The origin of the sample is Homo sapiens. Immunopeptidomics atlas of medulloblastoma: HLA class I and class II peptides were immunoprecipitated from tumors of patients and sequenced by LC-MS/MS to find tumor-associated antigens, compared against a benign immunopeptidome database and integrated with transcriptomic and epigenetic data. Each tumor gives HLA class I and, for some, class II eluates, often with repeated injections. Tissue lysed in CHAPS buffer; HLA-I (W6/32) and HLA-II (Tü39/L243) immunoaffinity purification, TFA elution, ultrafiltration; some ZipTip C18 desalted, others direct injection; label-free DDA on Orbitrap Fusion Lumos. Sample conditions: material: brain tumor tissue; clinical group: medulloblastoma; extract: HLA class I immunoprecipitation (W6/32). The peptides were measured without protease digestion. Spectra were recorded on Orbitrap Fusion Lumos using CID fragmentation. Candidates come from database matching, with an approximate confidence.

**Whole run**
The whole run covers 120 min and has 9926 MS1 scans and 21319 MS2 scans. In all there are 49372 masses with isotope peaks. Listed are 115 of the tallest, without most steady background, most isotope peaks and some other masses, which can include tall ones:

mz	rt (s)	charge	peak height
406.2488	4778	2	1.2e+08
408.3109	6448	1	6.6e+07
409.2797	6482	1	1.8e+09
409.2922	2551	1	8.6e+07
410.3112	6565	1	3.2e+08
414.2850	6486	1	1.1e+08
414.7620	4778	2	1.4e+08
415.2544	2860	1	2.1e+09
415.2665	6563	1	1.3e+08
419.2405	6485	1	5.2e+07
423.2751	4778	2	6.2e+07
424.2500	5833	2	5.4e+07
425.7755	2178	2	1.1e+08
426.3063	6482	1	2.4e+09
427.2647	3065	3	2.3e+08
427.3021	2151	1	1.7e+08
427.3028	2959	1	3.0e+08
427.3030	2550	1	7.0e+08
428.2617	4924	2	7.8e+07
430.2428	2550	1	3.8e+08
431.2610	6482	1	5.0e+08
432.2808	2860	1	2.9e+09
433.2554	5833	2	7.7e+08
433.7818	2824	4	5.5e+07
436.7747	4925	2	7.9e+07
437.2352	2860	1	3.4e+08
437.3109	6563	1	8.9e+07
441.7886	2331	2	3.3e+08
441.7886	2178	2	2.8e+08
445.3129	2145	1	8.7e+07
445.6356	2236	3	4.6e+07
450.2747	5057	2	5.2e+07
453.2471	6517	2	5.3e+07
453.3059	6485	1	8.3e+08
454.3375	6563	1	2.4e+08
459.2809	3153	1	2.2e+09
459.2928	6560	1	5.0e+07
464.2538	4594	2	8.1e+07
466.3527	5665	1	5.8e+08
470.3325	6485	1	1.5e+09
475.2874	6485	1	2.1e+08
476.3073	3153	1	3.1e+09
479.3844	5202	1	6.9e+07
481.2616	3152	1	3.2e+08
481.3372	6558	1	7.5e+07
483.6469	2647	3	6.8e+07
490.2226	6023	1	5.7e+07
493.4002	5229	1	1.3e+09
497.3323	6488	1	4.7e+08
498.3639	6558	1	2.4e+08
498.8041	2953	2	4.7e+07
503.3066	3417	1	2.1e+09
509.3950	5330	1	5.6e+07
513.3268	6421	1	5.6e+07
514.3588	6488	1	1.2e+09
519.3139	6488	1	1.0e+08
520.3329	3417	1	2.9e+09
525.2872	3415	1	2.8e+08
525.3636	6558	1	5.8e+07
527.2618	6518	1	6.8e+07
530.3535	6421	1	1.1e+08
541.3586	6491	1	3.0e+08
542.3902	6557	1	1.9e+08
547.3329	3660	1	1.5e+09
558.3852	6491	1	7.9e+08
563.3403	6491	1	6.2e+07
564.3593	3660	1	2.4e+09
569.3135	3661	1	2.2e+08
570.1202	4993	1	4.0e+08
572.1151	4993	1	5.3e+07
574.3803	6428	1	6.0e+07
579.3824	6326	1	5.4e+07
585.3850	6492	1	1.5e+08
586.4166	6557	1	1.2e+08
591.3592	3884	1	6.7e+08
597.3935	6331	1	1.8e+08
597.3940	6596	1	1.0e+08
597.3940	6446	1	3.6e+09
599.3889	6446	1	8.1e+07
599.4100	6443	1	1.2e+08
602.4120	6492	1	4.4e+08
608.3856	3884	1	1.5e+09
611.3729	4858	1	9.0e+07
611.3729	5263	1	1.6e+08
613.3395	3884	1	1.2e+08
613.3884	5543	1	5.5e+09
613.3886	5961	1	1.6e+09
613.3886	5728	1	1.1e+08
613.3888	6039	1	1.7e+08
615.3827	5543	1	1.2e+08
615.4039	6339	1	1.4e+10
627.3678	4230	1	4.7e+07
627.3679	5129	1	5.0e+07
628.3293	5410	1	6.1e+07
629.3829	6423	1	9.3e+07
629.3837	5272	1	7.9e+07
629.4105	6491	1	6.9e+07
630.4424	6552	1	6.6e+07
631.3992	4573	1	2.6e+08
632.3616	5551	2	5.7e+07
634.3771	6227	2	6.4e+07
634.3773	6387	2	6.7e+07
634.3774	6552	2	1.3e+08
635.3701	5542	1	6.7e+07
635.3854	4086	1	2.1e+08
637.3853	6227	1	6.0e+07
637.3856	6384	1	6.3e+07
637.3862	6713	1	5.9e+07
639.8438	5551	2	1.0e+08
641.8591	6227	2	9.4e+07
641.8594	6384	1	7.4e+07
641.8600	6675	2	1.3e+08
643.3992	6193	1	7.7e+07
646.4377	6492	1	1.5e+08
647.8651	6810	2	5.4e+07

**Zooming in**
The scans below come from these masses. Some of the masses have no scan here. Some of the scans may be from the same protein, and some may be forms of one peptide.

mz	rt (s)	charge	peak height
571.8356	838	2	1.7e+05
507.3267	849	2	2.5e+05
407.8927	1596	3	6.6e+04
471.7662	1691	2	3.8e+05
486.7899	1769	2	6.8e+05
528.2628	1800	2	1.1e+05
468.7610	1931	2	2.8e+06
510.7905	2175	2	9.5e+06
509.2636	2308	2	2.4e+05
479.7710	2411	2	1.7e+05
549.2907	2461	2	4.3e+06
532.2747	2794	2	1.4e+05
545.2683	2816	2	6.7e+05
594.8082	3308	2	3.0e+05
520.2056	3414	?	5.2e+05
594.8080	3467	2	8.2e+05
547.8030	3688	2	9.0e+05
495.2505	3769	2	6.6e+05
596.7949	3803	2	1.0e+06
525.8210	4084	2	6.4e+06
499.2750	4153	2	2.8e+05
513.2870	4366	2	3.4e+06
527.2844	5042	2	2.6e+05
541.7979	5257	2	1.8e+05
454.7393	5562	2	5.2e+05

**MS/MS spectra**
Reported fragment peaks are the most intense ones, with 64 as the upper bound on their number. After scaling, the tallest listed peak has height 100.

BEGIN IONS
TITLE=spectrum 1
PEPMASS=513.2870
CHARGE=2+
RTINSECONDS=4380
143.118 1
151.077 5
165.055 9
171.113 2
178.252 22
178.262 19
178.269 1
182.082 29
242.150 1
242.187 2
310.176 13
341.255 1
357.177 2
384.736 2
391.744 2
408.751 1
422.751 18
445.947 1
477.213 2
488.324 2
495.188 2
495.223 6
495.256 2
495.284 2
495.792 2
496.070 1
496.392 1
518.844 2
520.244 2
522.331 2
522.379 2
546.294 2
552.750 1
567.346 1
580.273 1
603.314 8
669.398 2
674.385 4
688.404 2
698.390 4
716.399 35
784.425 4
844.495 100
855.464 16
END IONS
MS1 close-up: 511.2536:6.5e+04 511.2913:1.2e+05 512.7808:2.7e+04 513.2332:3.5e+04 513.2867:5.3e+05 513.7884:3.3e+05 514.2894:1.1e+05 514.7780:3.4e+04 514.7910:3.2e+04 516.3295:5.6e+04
Annotated peaks: y1 = 182.08, y2 = 310.18, y4 = 522.33, y5 = 669.40, y6 = 784.43, y7 = 855.46, b2 = 171.11, b3 = 242.15, b4 = 357.18, b6 = 603.31, b7 = 716.40, b8 = 844.50, b8++ = 422.75, b7-H2O = 698.39, a2 = 143.12, a7 = 688.40, internal LK = 242.19, internal VLK = 341.26, internal FVLK = 488.32
Suggested sequence: GIADFVLKY
Match confidence: 99%
From: E3 ubiquitin-protein ligase RNFT2 (RNFT2, Q96EX2)

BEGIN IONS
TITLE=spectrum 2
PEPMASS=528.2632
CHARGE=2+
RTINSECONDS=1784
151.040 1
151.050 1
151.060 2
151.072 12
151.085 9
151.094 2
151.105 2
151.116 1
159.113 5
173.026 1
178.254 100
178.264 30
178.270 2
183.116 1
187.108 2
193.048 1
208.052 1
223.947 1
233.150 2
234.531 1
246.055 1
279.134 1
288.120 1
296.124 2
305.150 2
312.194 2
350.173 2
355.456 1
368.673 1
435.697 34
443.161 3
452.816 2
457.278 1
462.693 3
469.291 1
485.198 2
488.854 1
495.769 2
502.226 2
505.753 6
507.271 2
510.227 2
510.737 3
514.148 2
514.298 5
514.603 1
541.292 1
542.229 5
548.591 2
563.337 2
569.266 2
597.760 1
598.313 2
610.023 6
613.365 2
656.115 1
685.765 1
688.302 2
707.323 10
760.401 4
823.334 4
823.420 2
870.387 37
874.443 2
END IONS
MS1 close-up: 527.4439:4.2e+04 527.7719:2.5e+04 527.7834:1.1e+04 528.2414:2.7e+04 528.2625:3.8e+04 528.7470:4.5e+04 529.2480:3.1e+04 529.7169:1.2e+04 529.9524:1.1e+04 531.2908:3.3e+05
Annotated peaks: y2 = 296.12, y3 = 443.16, y4 = 542.23, b5 = 514.30, b6 = 613.37, b7 = 760.40, b8 = 874.44, b2-NH3 = 183.12
Suggested sequence: KATNVVM[+15.9949]NY
Match confidence: 90%
From: Clathrin interactor 1 (CLINT1, Q14677)

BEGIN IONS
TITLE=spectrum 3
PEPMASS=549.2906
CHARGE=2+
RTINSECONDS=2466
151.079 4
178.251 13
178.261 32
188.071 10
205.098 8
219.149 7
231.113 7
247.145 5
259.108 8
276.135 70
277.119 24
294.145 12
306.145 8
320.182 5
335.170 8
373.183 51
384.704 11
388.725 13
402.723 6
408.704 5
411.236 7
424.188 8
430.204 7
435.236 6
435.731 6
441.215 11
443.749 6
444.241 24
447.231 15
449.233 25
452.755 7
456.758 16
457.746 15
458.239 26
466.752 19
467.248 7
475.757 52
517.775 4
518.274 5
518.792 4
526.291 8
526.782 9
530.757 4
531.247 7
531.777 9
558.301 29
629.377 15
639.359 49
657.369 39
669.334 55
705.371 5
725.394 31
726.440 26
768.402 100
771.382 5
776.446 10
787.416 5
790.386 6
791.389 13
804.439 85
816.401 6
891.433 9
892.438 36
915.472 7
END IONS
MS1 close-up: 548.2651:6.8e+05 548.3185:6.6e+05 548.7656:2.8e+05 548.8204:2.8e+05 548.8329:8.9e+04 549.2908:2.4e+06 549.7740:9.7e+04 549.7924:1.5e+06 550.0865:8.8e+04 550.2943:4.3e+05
Annotated peaks: y2 = 294.15, y3 = 441.22, y6 = 725.39, b3 = 373.18, b4 = 430.20, b5 = 558.30, b6 = 657.37, b7 = 804.44, b7++ = 402.72, b8++ = 466.75, y2-H2O = 276.14, y2-NH3 = 277.12, y3-NH3 = 424.19, b6-H2O = 639.36, b6-H2O++ = 320.18, b7-NH3 = 787.42, b8-NH3 = 915.47, b8-H2O++ = 457.75, b8-NH3++ = 458.24, a6 = 629.38, a7 = 776.45
Suggested sequence: RTDGKVFQF
Match confidence: 99%
From: Large ribosomal subunit protein eL24 (RPL24, P83731)

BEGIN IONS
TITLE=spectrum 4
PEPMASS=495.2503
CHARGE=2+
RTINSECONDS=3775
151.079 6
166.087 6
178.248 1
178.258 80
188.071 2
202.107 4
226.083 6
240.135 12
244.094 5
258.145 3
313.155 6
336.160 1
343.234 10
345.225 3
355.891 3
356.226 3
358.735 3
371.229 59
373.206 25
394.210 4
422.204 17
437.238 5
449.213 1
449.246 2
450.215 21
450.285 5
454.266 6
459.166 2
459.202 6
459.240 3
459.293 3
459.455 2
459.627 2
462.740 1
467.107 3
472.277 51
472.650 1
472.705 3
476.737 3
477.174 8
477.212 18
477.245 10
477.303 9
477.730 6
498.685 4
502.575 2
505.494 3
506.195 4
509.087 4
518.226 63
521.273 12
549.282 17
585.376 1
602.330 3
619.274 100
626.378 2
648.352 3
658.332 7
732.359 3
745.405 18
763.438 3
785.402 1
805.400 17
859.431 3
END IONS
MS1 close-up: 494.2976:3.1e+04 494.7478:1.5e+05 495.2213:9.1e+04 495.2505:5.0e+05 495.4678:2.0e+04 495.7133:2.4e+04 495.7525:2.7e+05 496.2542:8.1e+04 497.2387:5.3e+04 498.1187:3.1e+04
Annotated peaks: y4 = 518.23, y5 = 619.27, y6 = 732.36, b3 = 258.15, b4 = 371.23, b5 = 472.28, b8 = 785.40, b3-H2O = 240.14, b5-H2O = 454.27, a4 = 343.23
Suggested sequence: GTVITPDTW
Match confidence: 99%
From: Cysteine-rich PDZ-binding protein (CRIPT, Q9P021)

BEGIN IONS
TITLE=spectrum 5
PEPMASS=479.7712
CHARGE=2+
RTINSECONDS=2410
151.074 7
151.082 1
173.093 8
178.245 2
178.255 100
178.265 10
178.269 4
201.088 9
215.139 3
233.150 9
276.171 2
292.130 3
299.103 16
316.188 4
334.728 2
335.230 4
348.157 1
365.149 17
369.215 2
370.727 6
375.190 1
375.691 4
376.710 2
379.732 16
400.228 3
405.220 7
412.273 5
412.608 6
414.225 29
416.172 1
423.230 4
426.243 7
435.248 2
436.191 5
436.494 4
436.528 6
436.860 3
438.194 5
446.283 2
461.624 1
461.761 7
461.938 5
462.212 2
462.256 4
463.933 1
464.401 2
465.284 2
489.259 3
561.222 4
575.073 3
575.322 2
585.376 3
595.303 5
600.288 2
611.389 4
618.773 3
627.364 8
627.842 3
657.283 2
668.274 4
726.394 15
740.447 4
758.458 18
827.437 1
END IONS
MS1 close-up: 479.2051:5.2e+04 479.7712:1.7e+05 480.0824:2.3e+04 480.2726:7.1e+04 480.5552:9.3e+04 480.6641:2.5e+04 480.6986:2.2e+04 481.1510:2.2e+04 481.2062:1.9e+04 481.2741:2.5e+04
Annotated peaks: y2 = 233.15, y5 = 611.39, y6 = 758.46, y6++ = 379.73, b2 = 201.09, b3 = 348.16, b6 = 726.39, b7 = 827.44, b7++ = 414.23, y2-H2O = 215.14, y4-H2O = 465.28, y6-H2O = 740.45, y6-H2O++ = 370.73, y7-H2O++ = 435.25, b5-H2O = 595.30, b7-H2O++ = 405.22, a2 = 173.09
Suggested sequence: AEFKHLTL
Match confidence: 70%
From: Signal transducer and activator of transcription 3 (STAT3, P40763), if the peptide is right

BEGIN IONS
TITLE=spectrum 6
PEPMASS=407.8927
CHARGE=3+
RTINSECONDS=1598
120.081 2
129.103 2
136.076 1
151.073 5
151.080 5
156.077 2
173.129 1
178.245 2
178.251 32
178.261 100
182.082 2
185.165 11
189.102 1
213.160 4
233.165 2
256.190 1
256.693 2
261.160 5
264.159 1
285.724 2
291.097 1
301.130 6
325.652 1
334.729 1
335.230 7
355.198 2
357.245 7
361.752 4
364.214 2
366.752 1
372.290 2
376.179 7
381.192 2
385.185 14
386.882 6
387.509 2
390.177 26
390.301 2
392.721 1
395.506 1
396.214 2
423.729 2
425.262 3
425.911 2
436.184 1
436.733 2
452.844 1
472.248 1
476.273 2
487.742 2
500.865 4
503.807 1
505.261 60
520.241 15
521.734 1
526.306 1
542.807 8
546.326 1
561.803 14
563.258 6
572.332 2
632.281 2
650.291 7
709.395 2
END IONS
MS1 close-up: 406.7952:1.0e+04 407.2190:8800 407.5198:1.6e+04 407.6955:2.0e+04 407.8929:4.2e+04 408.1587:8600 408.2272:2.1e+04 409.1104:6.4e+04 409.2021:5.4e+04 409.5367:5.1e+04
Annotated peaks: y1 = 156.08, y3 = 425.26, y4 = 572.33, y5 = 709.40, y5++ = 355.20, y6++ = 423.73, y7++ = 505.26, y8++ = 561.80, b2 = 213.16, a2 = 185.17, imm F = 120.08, imm Y = 136.08
Suggested sequence: VLYHHFIRH
Match confidence: 99%
From: GPI inositol-deacylase (PGAP1, Q75T13)

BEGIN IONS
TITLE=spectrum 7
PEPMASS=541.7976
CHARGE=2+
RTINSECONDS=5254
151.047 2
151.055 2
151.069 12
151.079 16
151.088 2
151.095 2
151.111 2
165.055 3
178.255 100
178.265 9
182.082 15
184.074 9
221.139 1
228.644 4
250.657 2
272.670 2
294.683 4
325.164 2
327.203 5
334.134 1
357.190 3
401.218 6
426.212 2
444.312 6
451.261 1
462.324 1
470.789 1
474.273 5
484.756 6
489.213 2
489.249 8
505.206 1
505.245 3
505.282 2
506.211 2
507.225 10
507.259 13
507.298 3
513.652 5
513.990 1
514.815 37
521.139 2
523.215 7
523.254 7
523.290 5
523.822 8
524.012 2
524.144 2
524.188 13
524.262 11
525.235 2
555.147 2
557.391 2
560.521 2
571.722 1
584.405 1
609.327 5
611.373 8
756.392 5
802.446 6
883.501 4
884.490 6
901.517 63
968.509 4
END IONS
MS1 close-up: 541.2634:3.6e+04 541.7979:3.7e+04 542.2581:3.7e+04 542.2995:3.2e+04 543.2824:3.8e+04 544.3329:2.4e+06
Annotated peaks: y1 = 182.08, y5 = 609.33, y6 = 756.39, b4 = 327.20, b5 = 474.27, b8 = 802.45, b9 = 901.52, b9-H2O = 883.50, b9-NH3 = 884.49
Suggested sequence: GVGLFTNLVY
Match confidence: 90%
From: Protein TEX261 (TEX261, Q6UWH6)

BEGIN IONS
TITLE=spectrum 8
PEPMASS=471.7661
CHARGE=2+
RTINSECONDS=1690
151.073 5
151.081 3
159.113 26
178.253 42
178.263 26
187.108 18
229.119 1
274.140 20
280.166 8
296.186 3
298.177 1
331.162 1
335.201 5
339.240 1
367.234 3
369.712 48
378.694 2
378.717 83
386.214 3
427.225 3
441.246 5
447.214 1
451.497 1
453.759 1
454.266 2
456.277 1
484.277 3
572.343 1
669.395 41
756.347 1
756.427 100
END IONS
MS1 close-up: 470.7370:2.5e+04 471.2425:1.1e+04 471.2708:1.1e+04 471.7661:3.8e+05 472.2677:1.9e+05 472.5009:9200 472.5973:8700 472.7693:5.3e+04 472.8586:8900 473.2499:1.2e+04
Annotated peaks: y2 = 187.11, y3 = 274.14, y5 = 484.28, b3 = 331.16, b5 = 572.34, b6 = 669.40, b6++ = 335.20, b7 = 756.43, b7++ = 378.72, y6-NH3++ = 298.18, b4-H2O = 441.25, b7-H2O++ = 369.71, internal KLP = 339.24
Suggested sequence: DSKKLPSPA
Match confidence: 95%
From: Kinesin-like protein KIF1A (KIF1A, Q12756)

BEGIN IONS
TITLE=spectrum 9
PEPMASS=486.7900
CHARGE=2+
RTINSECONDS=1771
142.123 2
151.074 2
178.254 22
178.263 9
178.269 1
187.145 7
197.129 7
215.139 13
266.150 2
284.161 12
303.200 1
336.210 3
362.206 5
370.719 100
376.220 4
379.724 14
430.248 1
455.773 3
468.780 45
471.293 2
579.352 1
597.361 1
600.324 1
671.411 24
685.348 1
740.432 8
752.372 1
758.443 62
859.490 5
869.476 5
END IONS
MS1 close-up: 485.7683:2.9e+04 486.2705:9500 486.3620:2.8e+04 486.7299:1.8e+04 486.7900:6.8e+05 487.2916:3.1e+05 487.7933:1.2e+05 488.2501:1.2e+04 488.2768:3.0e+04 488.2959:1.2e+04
Annotated peaks: y3 = 376.22, y6 = 671.41, y6++ = 336.21, y7 = 758.44, y7++ = 379.72, y8 = 859.49, y8++ = 430.25, b2 = 215.14, b6 = 597.36, y7-H2O = 740.43, y7-H2O++ = 370.72, b2-H2O = 197.13, b3-H2O = 284.16, b6-H2O = 579.35, a2 = 187.15
Suggested sequence: ITSPVVTQK
Match confidence: 99%
From: 3-hydroxy-3-methylglutaryl-coenzyme A reductase (HMGCR, P04035)

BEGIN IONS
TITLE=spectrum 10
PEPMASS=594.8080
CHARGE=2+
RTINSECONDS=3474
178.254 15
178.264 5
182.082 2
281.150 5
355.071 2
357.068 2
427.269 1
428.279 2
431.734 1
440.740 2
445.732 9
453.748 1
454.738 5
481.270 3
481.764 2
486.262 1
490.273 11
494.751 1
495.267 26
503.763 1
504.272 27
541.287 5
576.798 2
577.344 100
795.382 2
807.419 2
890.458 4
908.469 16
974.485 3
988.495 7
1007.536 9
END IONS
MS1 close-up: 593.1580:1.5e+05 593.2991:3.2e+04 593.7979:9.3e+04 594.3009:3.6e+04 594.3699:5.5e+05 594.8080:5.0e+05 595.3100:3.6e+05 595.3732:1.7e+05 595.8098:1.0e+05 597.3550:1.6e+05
Annotated peaks: y1 = 182.08, y2 = 281.15, y8 = 988.50, y8++ = 494.75, b7 = 795.38, b8 = 908.47, b8++ = 454.74, b9 = 1007.54, b9++ = 504.27, b8-H2O = 890.46, b8-H2O++ = 445.73, b9-H2O++ = 495.27
Suggested sequence: TVGSRM[+15.9949]FLVY
Match confidence: 90%
From: Trafficking protein particle complex subunit 11 (TRAPPC11, Q7Z392)

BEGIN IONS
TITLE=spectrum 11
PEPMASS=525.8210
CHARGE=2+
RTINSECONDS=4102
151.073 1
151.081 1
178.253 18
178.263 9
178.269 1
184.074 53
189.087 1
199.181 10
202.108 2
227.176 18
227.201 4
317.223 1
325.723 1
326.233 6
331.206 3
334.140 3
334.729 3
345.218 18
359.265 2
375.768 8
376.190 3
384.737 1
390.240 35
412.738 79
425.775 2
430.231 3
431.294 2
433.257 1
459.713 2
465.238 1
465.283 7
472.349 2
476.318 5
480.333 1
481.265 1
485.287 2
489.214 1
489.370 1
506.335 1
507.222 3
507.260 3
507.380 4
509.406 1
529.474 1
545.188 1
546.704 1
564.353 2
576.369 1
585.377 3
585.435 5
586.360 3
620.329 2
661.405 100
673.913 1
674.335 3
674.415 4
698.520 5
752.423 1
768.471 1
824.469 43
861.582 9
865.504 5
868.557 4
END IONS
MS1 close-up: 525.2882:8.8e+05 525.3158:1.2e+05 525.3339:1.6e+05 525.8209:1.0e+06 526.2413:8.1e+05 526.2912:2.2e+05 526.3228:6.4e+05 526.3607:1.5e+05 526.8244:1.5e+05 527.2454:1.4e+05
Annotated peaks: y4 = 465.28, y5 = 564.35, y6 = 661.41, y6++ = 331.21, y7 = 824.47, y7++ = 412.74, b2 = 227.18, b3 = 390.24, b5 = 586.36, a2 = 199.18, internal PVPLV = 506.34
Suggested sequence: LLYPVPLVH
Match confidence: 99%
From: Kinesin-like protein KIF1A (KIF1A, Q12756)

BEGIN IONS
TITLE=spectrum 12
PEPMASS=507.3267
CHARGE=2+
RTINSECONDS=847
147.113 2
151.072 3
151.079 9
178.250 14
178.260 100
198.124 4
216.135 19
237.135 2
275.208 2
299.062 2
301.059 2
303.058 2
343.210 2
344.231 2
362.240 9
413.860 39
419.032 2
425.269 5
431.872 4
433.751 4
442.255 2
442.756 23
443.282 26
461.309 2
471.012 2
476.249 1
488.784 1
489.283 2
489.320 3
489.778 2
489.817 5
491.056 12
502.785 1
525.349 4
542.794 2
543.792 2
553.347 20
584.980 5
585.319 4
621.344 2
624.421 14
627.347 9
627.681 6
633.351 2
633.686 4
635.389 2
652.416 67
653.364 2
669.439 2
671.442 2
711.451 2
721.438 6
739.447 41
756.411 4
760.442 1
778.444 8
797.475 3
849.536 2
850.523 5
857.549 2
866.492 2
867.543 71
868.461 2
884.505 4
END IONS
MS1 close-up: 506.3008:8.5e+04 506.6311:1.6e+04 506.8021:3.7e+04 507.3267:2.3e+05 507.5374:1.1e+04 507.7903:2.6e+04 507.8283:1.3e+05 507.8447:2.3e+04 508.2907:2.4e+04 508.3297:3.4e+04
Annotated peaks: y1 = 147.11, y2 = 275.21, y3 = 362.24, y4 = 461.31, y6 = 671.44, y8 = 857.55, b3 = 343.21, b5 = 553.35, b6 = 652.42, b7 = 739.45, b8 = 867.54, y3-H2O = 344.23, b6-NH3 = 635.39, b7-H2O = 721.44, b8-H2O = 849.54, b8-NH3 = 850.52, b8-H2O++ = 425.27, a5 = 525.35, a6 = 624.42, a7 = 711.45
Suggested sequence: RVSPIVSKK
Match confidence: 99%
From: Kinesin-like protein KIF1A (KIF1A, Q12756)

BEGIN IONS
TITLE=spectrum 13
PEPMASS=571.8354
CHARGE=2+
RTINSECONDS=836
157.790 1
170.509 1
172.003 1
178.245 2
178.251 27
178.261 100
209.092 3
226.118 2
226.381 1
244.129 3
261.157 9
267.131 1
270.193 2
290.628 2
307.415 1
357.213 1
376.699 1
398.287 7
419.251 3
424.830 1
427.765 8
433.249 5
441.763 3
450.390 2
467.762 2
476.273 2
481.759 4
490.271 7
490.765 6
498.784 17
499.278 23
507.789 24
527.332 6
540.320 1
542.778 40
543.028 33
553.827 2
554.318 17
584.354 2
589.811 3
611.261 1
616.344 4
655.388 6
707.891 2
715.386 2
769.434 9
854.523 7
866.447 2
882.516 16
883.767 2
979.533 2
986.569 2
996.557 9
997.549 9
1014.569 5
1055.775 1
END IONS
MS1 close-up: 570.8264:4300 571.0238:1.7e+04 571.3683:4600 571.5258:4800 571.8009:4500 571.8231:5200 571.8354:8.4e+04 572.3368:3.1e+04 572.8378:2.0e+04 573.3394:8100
Annotated peaks: y2 = 261.16, y6 = 616.34, y9 = 986.57, b2 = 270.19, b3 = 398.29, b4 = 527.33, b5 = 584.35, b6 = 655.39, b7 = 769.43, b8 = 882.52, b8++ = 441.76, b9 = 996.56, b9++ = 498.78, y2-NH3 = 244.13, y3-NH3 = 357.21, b8-NH3++ = 433.25, b9-NH3 = 979.53, b9-NH3++ = 490.27, a8 = 854.52
Suggested sequence: RLKEGANINK
Match confidence: 99%
From: Kinesin-like protein KIF1A (KIF1A, Q12756) (or a close relative)

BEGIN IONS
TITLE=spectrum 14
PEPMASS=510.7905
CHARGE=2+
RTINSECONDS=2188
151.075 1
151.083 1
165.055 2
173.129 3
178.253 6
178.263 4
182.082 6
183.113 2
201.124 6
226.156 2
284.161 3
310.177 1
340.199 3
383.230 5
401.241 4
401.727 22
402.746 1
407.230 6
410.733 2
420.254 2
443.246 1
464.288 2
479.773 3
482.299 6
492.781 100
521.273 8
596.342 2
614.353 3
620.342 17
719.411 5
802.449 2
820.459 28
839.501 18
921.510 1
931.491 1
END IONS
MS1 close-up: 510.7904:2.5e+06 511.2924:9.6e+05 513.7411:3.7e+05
Annotated peaks: y1 = 182.08, y2 = 310.18, y3 = 407.23, y4 = 521.27, y5 = 620.34, y6 = 719.41, y7 = 820.46, y7++ = 410.73, y8 = 921.51, b2 = 201.12, b4 = 401.24, b6 = 614.35, b8 = 839.50, b8++ = 420.25, y7-H2O = 802.45, y7-H2O++ = 401.73, b2-H2O = 183.11, b3-H2O = 284.16, b4-H2O = 383.23, b5-H2O = 482.30, b6-H2O = 596.34, a2 = 173.13, internal PK = 226.16, internal NPK = 340.20
Suggested sequence: VTTVVNPKY
Match confidence: 99%
From: Integrin beta-1 (ITGB1, P05556)

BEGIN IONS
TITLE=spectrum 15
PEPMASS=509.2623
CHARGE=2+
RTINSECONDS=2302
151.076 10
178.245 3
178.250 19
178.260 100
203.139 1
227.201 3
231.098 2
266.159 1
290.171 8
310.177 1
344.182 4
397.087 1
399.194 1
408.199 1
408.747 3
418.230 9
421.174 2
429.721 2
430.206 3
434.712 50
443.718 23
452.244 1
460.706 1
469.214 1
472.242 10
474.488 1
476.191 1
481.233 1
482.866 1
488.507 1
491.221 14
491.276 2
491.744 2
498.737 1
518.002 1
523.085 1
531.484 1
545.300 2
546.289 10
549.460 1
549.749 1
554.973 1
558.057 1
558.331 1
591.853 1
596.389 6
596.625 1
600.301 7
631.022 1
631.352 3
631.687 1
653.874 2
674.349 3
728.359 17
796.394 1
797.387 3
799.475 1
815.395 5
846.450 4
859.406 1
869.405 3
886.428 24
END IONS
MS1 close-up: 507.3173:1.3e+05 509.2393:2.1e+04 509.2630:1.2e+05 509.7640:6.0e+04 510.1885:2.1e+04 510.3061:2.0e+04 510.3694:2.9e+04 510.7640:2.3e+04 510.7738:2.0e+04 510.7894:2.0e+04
Annotated peaks: y2 = 203.14, y3 = 290.17, y4 = 418.23, y5 = 546.29, y6 = 674.35, b2 = 231.10, b3 = 344.18, b4 = 472.24, b5 = 600.30, b6 = 728.36, b7 = 815.40, b8 = 886.43, b7-H2O = 797.39, b8-NH3 = 869.41
Suggested sequence: TEIQQQSAL
Match confidence: 99%
From: Signal recognition particle receptor subunit alpha (SRPRA, P08240)

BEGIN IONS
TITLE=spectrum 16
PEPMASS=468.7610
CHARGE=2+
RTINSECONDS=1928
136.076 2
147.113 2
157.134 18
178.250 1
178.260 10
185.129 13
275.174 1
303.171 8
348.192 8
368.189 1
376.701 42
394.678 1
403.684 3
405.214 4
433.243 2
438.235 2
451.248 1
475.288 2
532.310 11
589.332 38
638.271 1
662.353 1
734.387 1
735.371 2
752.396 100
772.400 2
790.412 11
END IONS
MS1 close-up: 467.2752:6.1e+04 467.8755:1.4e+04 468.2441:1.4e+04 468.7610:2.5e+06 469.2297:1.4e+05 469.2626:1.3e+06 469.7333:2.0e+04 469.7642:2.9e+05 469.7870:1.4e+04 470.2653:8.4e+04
Annotated peaks: y1 = 147.11, y2 = 275.17, y4 = 475.29, y5 = 532.31, y6 = 589.33, y7 = 752.40, y7++ = 376.70, y8++ = 433.24, b2 = 185.13, b3 = 348.19, b4 = 405.21, b7 = 662.35, b8 = 790.41, y7-H2O = 734.39, y7-NH3 = 735.37, y7-NH3++ = 368.19, b8-H2O = 772.40, a2 = 157.13, imm Y = 136.08
Suggested sequence: ALYGGSLQK
Match confidence: 99%
From: GPI inositol-deacylase (PGAP1, Q75T13)

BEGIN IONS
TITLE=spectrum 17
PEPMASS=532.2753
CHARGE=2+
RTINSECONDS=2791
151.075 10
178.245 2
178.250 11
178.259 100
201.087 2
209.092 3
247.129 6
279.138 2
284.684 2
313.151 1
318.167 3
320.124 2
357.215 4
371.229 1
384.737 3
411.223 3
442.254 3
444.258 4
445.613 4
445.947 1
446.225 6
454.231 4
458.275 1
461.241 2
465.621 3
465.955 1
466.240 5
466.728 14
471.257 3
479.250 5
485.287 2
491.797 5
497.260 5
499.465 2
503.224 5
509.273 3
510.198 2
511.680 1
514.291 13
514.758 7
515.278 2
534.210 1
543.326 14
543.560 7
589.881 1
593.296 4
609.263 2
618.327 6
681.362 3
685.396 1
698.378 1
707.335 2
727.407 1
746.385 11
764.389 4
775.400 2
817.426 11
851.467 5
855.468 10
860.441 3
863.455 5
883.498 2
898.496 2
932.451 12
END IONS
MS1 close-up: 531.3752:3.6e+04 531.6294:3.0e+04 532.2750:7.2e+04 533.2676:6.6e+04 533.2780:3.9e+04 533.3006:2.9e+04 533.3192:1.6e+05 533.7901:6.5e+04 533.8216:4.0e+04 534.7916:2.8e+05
Annotated peaks: y2 = 247.13, y3 = 318.17, y4 = 446.23, y5 = 593.30, y6 = 707.34, b3 = 357.22, b4 = 471.26, b5 = 618.33, b6 = 746.39, b7 = 817.43, b8 = 932.45, b8++ = 466.73, b4-NH3 = 454.23
Suggested sequence: KEVNFQADL
Match confidence: 99%
From: Kinesin-like protein KIF21B (KIF21B, O75037)

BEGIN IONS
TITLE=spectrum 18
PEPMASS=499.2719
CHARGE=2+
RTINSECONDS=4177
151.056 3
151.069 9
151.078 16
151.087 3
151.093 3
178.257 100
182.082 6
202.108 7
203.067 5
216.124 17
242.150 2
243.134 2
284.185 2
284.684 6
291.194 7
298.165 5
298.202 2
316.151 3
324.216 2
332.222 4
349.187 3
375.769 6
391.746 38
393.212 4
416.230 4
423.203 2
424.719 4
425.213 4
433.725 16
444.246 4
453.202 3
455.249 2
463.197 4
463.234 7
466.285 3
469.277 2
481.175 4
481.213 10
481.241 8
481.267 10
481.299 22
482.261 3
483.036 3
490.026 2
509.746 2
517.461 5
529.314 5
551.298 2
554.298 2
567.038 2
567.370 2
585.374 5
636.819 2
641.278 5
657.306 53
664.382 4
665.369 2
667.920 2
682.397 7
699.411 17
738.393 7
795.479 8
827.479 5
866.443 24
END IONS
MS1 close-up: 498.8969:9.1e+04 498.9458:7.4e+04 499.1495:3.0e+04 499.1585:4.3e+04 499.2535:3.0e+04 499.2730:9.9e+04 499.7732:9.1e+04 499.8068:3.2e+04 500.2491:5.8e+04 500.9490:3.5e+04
Annotated peaks: y4 = 554.30, y5 = 682.40, y6 = 795.48, b2 = 203.07, b3 = 316.15, b4 = 444.25, b7 = 866.44, b7++ = 433.73, y2-H2O = 242.15, y2-NH3 = 243.13, y5-NH3 = 665.37, b7-H2O++ = 424.72, b7-NH3++ = 425.21
Suggested sequence: SDIKFFQL
Match confidence: 99%
From: Phosphofurin acidic cluster sorting protein 1 (PACS1, Q6VY07)

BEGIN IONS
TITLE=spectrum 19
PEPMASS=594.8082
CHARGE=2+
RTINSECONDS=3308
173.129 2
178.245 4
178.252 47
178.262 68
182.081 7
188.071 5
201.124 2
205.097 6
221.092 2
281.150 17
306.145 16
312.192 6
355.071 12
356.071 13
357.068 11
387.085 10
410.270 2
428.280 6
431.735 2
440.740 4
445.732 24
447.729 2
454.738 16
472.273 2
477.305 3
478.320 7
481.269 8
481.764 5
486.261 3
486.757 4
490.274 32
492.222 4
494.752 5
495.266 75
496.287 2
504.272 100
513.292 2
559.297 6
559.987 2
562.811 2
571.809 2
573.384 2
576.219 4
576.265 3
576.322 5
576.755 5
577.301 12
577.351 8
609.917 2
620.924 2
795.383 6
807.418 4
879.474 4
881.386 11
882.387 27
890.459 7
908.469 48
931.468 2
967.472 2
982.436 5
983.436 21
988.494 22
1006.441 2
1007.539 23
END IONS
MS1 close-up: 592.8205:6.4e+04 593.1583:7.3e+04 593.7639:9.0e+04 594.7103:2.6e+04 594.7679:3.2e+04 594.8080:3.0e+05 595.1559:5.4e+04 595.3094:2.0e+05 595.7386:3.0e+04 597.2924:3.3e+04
The same precursor as scan 10, but 3 min earlier. Recurring here: scan 10's b8, b8++, b9, b9++, y1, y2, y8 and y8++.
Annotated peaks: y1 = 182.08, y2 = 281.15, y7 = 931.47, y8 = 988.49, y8++ = 494.75, b2 = 201.12, b7 = 795.38, b8 = 908.47, b8++ = 454.74, b9 = 1007.54, b9++ = 504.27, b8-H2O = 890.46, b8-H2O++ = 445.73, b9-H2O++ = 495.27, a2 = 173.13, prec-CH4SO++ = 562.81
Suggested sequence: TVGSRM[+15.9949]FLVY
Match confidence: 99%
From: Trafficking protein particle complex subunit 11 (TRAPPC11, Q7Z392)

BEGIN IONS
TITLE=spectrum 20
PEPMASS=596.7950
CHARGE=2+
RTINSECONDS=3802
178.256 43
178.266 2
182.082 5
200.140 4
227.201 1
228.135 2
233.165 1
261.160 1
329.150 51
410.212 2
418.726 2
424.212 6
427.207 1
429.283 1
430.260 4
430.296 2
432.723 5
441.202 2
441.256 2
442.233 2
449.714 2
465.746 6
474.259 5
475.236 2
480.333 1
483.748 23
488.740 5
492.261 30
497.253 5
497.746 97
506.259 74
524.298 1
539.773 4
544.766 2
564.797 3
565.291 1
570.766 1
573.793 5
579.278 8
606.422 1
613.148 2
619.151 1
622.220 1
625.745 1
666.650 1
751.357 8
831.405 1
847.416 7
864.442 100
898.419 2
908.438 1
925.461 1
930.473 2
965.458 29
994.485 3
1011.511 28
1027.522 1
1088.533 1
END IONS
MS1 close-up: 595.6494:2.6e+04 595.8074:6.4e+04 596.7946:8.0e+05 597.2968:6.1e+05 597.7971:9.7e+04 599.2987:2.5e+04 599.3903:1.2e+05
Annotated peaks: y1 = 182.08, y2 = 329.15, y3 = 442.23, y6 = 908.44, y7 = 965.46, y8++ = 539.77, b2 = 228.14, b4 = 441.26, b6 = 751.36, b7 = 864.44, b7++ = 432.72, b8 = 1011.51, b8++ = 506.26, b5-CH4SO = 524.30, b7-NH3 = 847.42, b7-NH3++ = 424.21, b8-NH3 = 994.49, b8-H2O++ = 497.25, b8-NH3++ = 497.75, a2 = 200.14, prec-CH4SO++ = 564.80, internal LF-CO = 233.17, internal LF = 261.16
Suggested sequence: NLGRM[+15.9949]YLFY
Match confidence: 99%
From: AP-2 complex subunit alpha-1 (AP2A1, O95782)

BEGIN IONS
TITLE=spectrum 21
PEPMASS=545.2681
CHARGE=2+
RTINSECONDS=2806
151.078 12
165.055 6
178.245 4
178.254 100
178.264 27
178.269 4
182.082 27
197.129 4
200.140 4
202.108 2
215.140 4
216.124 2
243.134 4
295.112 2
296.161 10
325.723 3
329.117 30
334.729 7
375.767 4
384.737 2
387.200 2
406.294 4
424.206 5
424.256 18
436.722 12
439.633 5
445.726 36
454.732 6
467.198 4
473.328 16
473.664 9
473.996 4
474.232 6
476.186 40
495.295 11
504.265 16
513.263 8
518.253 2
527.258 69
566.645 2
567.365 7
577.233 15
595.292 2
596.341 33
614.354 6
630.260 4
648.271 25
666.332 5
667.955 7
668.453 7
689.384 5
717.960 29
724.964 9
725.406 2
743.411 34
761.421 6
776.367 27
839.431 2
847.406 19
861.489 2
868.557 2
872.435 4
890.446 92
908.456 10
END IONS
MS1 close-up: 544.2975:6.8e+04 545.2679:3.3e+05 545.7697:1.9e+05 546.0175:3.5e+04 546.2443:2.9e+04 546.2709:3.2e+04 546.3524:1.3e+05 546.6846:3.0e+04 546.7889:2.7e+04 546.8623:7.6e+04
Annotated peaks: y1 = 182.08, y2 = 329.12, y3 = 476.19, y4 = 577.23, y5 = 648.27, y6 = 776.37, y7 = 847.41, y7++ = 424.21, b2 = 243.13, b6 = 614.35, b7 = 761.42, b8 = 908.46, b8++ = 454.73, y5-H2O = 630.26, b3-H2O = 296.16, b4-H2O = 424.26, b5-H2O = 495.30, b6-H2O = 596.34, b7-H2O = 743.41, b8-H2O = 890.45, b8-H2O++ = 445.73, a2 = 215.14, internal AK = 200.14, internal FM[+15.9949] = 295.11, internal ATFM[+15.9949] = 467.20
Suggested sequence: EIAKATFM[+15.9949]Y
Match confidence: 99%
From: Clathrin interactor 1 (CLINT1, Q14677)

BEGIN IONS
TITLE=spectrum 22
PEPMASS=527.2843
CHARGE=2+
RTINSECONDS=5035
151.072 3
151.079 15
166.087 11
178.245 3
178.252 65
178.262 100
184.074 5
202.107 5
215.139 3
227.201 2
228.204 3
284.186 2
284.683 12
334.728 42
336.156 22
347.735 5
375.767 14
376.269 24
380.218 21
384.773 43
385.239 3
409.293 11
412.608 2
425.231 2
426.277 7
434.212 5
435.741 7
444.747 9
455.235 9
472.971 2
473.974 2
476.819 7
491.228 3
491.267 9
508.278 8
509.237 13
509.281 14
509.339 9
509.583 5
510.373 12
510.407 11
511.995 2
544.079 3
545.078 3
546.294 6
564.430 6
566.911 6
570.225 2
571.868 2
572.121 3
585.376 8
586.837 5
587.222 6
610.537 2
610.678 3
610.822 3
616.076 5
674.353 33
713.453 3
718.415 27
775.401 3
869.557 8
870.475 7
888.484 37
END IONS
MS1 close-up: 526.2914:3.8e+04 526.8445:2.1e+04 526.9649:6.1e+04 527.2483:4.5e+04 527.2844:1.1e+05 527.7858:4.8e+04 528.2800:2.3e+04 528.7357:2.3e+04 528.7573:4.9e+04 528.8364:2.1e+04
Annotated peaks: y1 = 166.09, y3 = 380.22, y4 = 508.28, y6 = 718.42, b3 = 336.16, b5 = 546.29, b6 = 674.35, b7 = 775.40, b8 = 888.48, b8-H2O = 870.48
Suggested sequence: YATPLQTLF
Match confidence: 99%
From: Stimulator of interferon genes protein (STING1, Q86WV6)

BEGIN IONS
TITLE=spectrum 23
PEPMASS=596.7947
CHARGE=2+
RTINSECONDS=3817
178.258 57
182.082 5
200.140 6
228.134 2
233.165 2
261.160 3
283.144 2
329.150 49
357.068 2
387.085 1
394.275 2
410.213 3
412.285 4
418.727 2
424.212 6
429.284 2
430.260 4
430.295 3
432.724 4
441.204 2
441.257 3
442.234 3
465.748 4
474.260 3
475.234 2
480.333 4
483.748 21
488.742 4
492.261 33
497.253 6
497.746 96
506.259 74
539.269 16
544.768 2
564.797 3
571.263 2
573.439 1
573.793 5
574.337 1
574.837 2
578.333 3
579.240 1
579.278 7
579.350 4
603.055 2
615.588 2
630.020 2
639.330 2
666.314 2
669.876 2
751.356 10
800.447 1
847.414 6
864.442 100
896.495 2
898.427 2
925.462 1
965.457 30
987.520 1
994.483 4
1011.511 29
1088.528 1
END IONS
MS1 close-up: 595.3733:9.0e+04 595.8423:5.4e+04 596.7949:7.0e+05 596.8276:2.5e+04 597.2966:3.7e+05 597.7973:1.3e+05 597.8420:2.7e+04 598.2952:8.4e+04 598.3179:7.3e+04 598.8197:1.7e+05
Same precursor as scan 20 and at about the same time. Recurring here: that scan's b7, b7++, b8, b8++, y1, y2, y3 and y7.
Annotated peaks: y1 = 182.08, y2 = 329.15, y3 = 442.23, y7 = 965.46, b2 = 228.13, b4 = 441.26, b6 = 751.36, b7 = 864.44, b7++ = 432.72, b8 = 1011.51, b8++ = 506.26, b5-NH3 = 571.26, b7-CH4SO = 800.45, b7-NH3 = 847.41, b7-NH3++ = 424.21, b8-NH3 = 994.48, b8-H2O++ = 497.25, b8-NH3++ = 497.75, a2 = 200.14, prec-CH4SO++ = 564.80, internal LF-CO = 233.17, internal LF = 261.16
Suggested sequence: NLGRM[+15.9949]YLFY
Match confidence: 99%
From: AP-2 complex subunit alpha-1 (AP2A1, O95782)

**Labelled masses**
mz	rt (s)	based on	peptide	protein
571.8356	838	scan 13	RLKEGANINK	KIF1A (or a close relative)
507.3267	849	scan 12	RVSPIVSKK	KIF1A
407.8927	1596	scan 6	VLYHHFIRH	PGAP1
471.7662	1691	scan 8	DSKKLPSPA	KIF1A
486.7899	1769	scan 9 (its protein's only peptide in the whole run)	ITSPVVTQK	HMGCR (rests on one peptide)
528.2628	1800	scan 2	KATNVVM[+15.9949]NY	CLINT1
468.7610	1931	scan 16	ALYGGSLQK	PGAP1
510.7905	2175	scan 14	VTTVVNPKY	ITGB1
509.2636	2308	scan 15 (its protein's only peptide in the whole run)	TEIQQQSAL	SRPRA (rests on one peptide)
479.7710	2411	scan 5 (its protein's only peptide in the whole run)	AEFKHLTL (uncertain)	STAT3, if the peptide is right (rests on one peptide)
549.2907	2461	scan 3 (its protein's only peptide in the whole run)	RTDGKVFQF	RPL24 (rests on one peptide)
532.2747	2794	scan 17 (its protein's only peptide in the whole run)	KEVNFQADL	KIF21B (rests on one peptide)
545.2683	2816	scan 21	EIAKATFM[+15.9949]Y	CLINT1
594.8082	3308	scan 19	TVGSRM[+15.9949]FLVY	TRAPPC11
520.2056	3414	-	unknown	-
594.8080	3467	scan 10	TVGSRM[+15.9949]FLVY	TRAPPC11
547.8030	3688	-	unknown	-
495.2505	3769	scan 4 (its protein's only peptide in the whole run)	GTVITPDTW	CRIPT (rests on one peptide)
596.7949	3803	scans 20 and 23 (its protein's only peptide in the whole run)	NLGRM[+15.9949]YLFY	AP2A1 (rests on one peptide)
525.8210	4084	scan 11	LLYPVPLVH	KIF1A
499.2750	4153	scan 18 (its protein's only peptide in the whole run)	SDIKFFQL	PACS1 (rests on one peptide)
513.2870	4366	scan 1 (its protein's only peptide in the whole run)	GIADFVLKY	RNFT2 (rests on one peptide)
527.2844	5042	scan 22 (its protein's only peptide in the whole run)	YATPLQTLF	STING1 (rests on one peptide)
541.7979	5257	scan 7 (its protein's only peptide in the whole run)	GVGLFTNLVY	TEX261 (rests on one peptide)
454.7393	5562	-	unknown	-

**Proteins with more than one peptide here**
- Scans 2 and 21: 2 peptides of Clathrin interactor 1 (CLINT1, Q14677). These scans cover residues 13-21 and 46-54 of its 625 residues.
- Scans 6 and 16: 2 peptides of GPI inositol-deacylase (PGAP1, Q75T13). These scans cover residues 134-142 and 320-328 of its 922 residues.
- Scans 8, 11, 12 and 13: 4 peptides of Kinesin-like protein KIF1A (KIF1A, Q12756). These scans cover residues 264-273, 860-868, 1542-1550 and 1571-1579 of its 1690 residues. 1 of the peptides could also come from a close relative.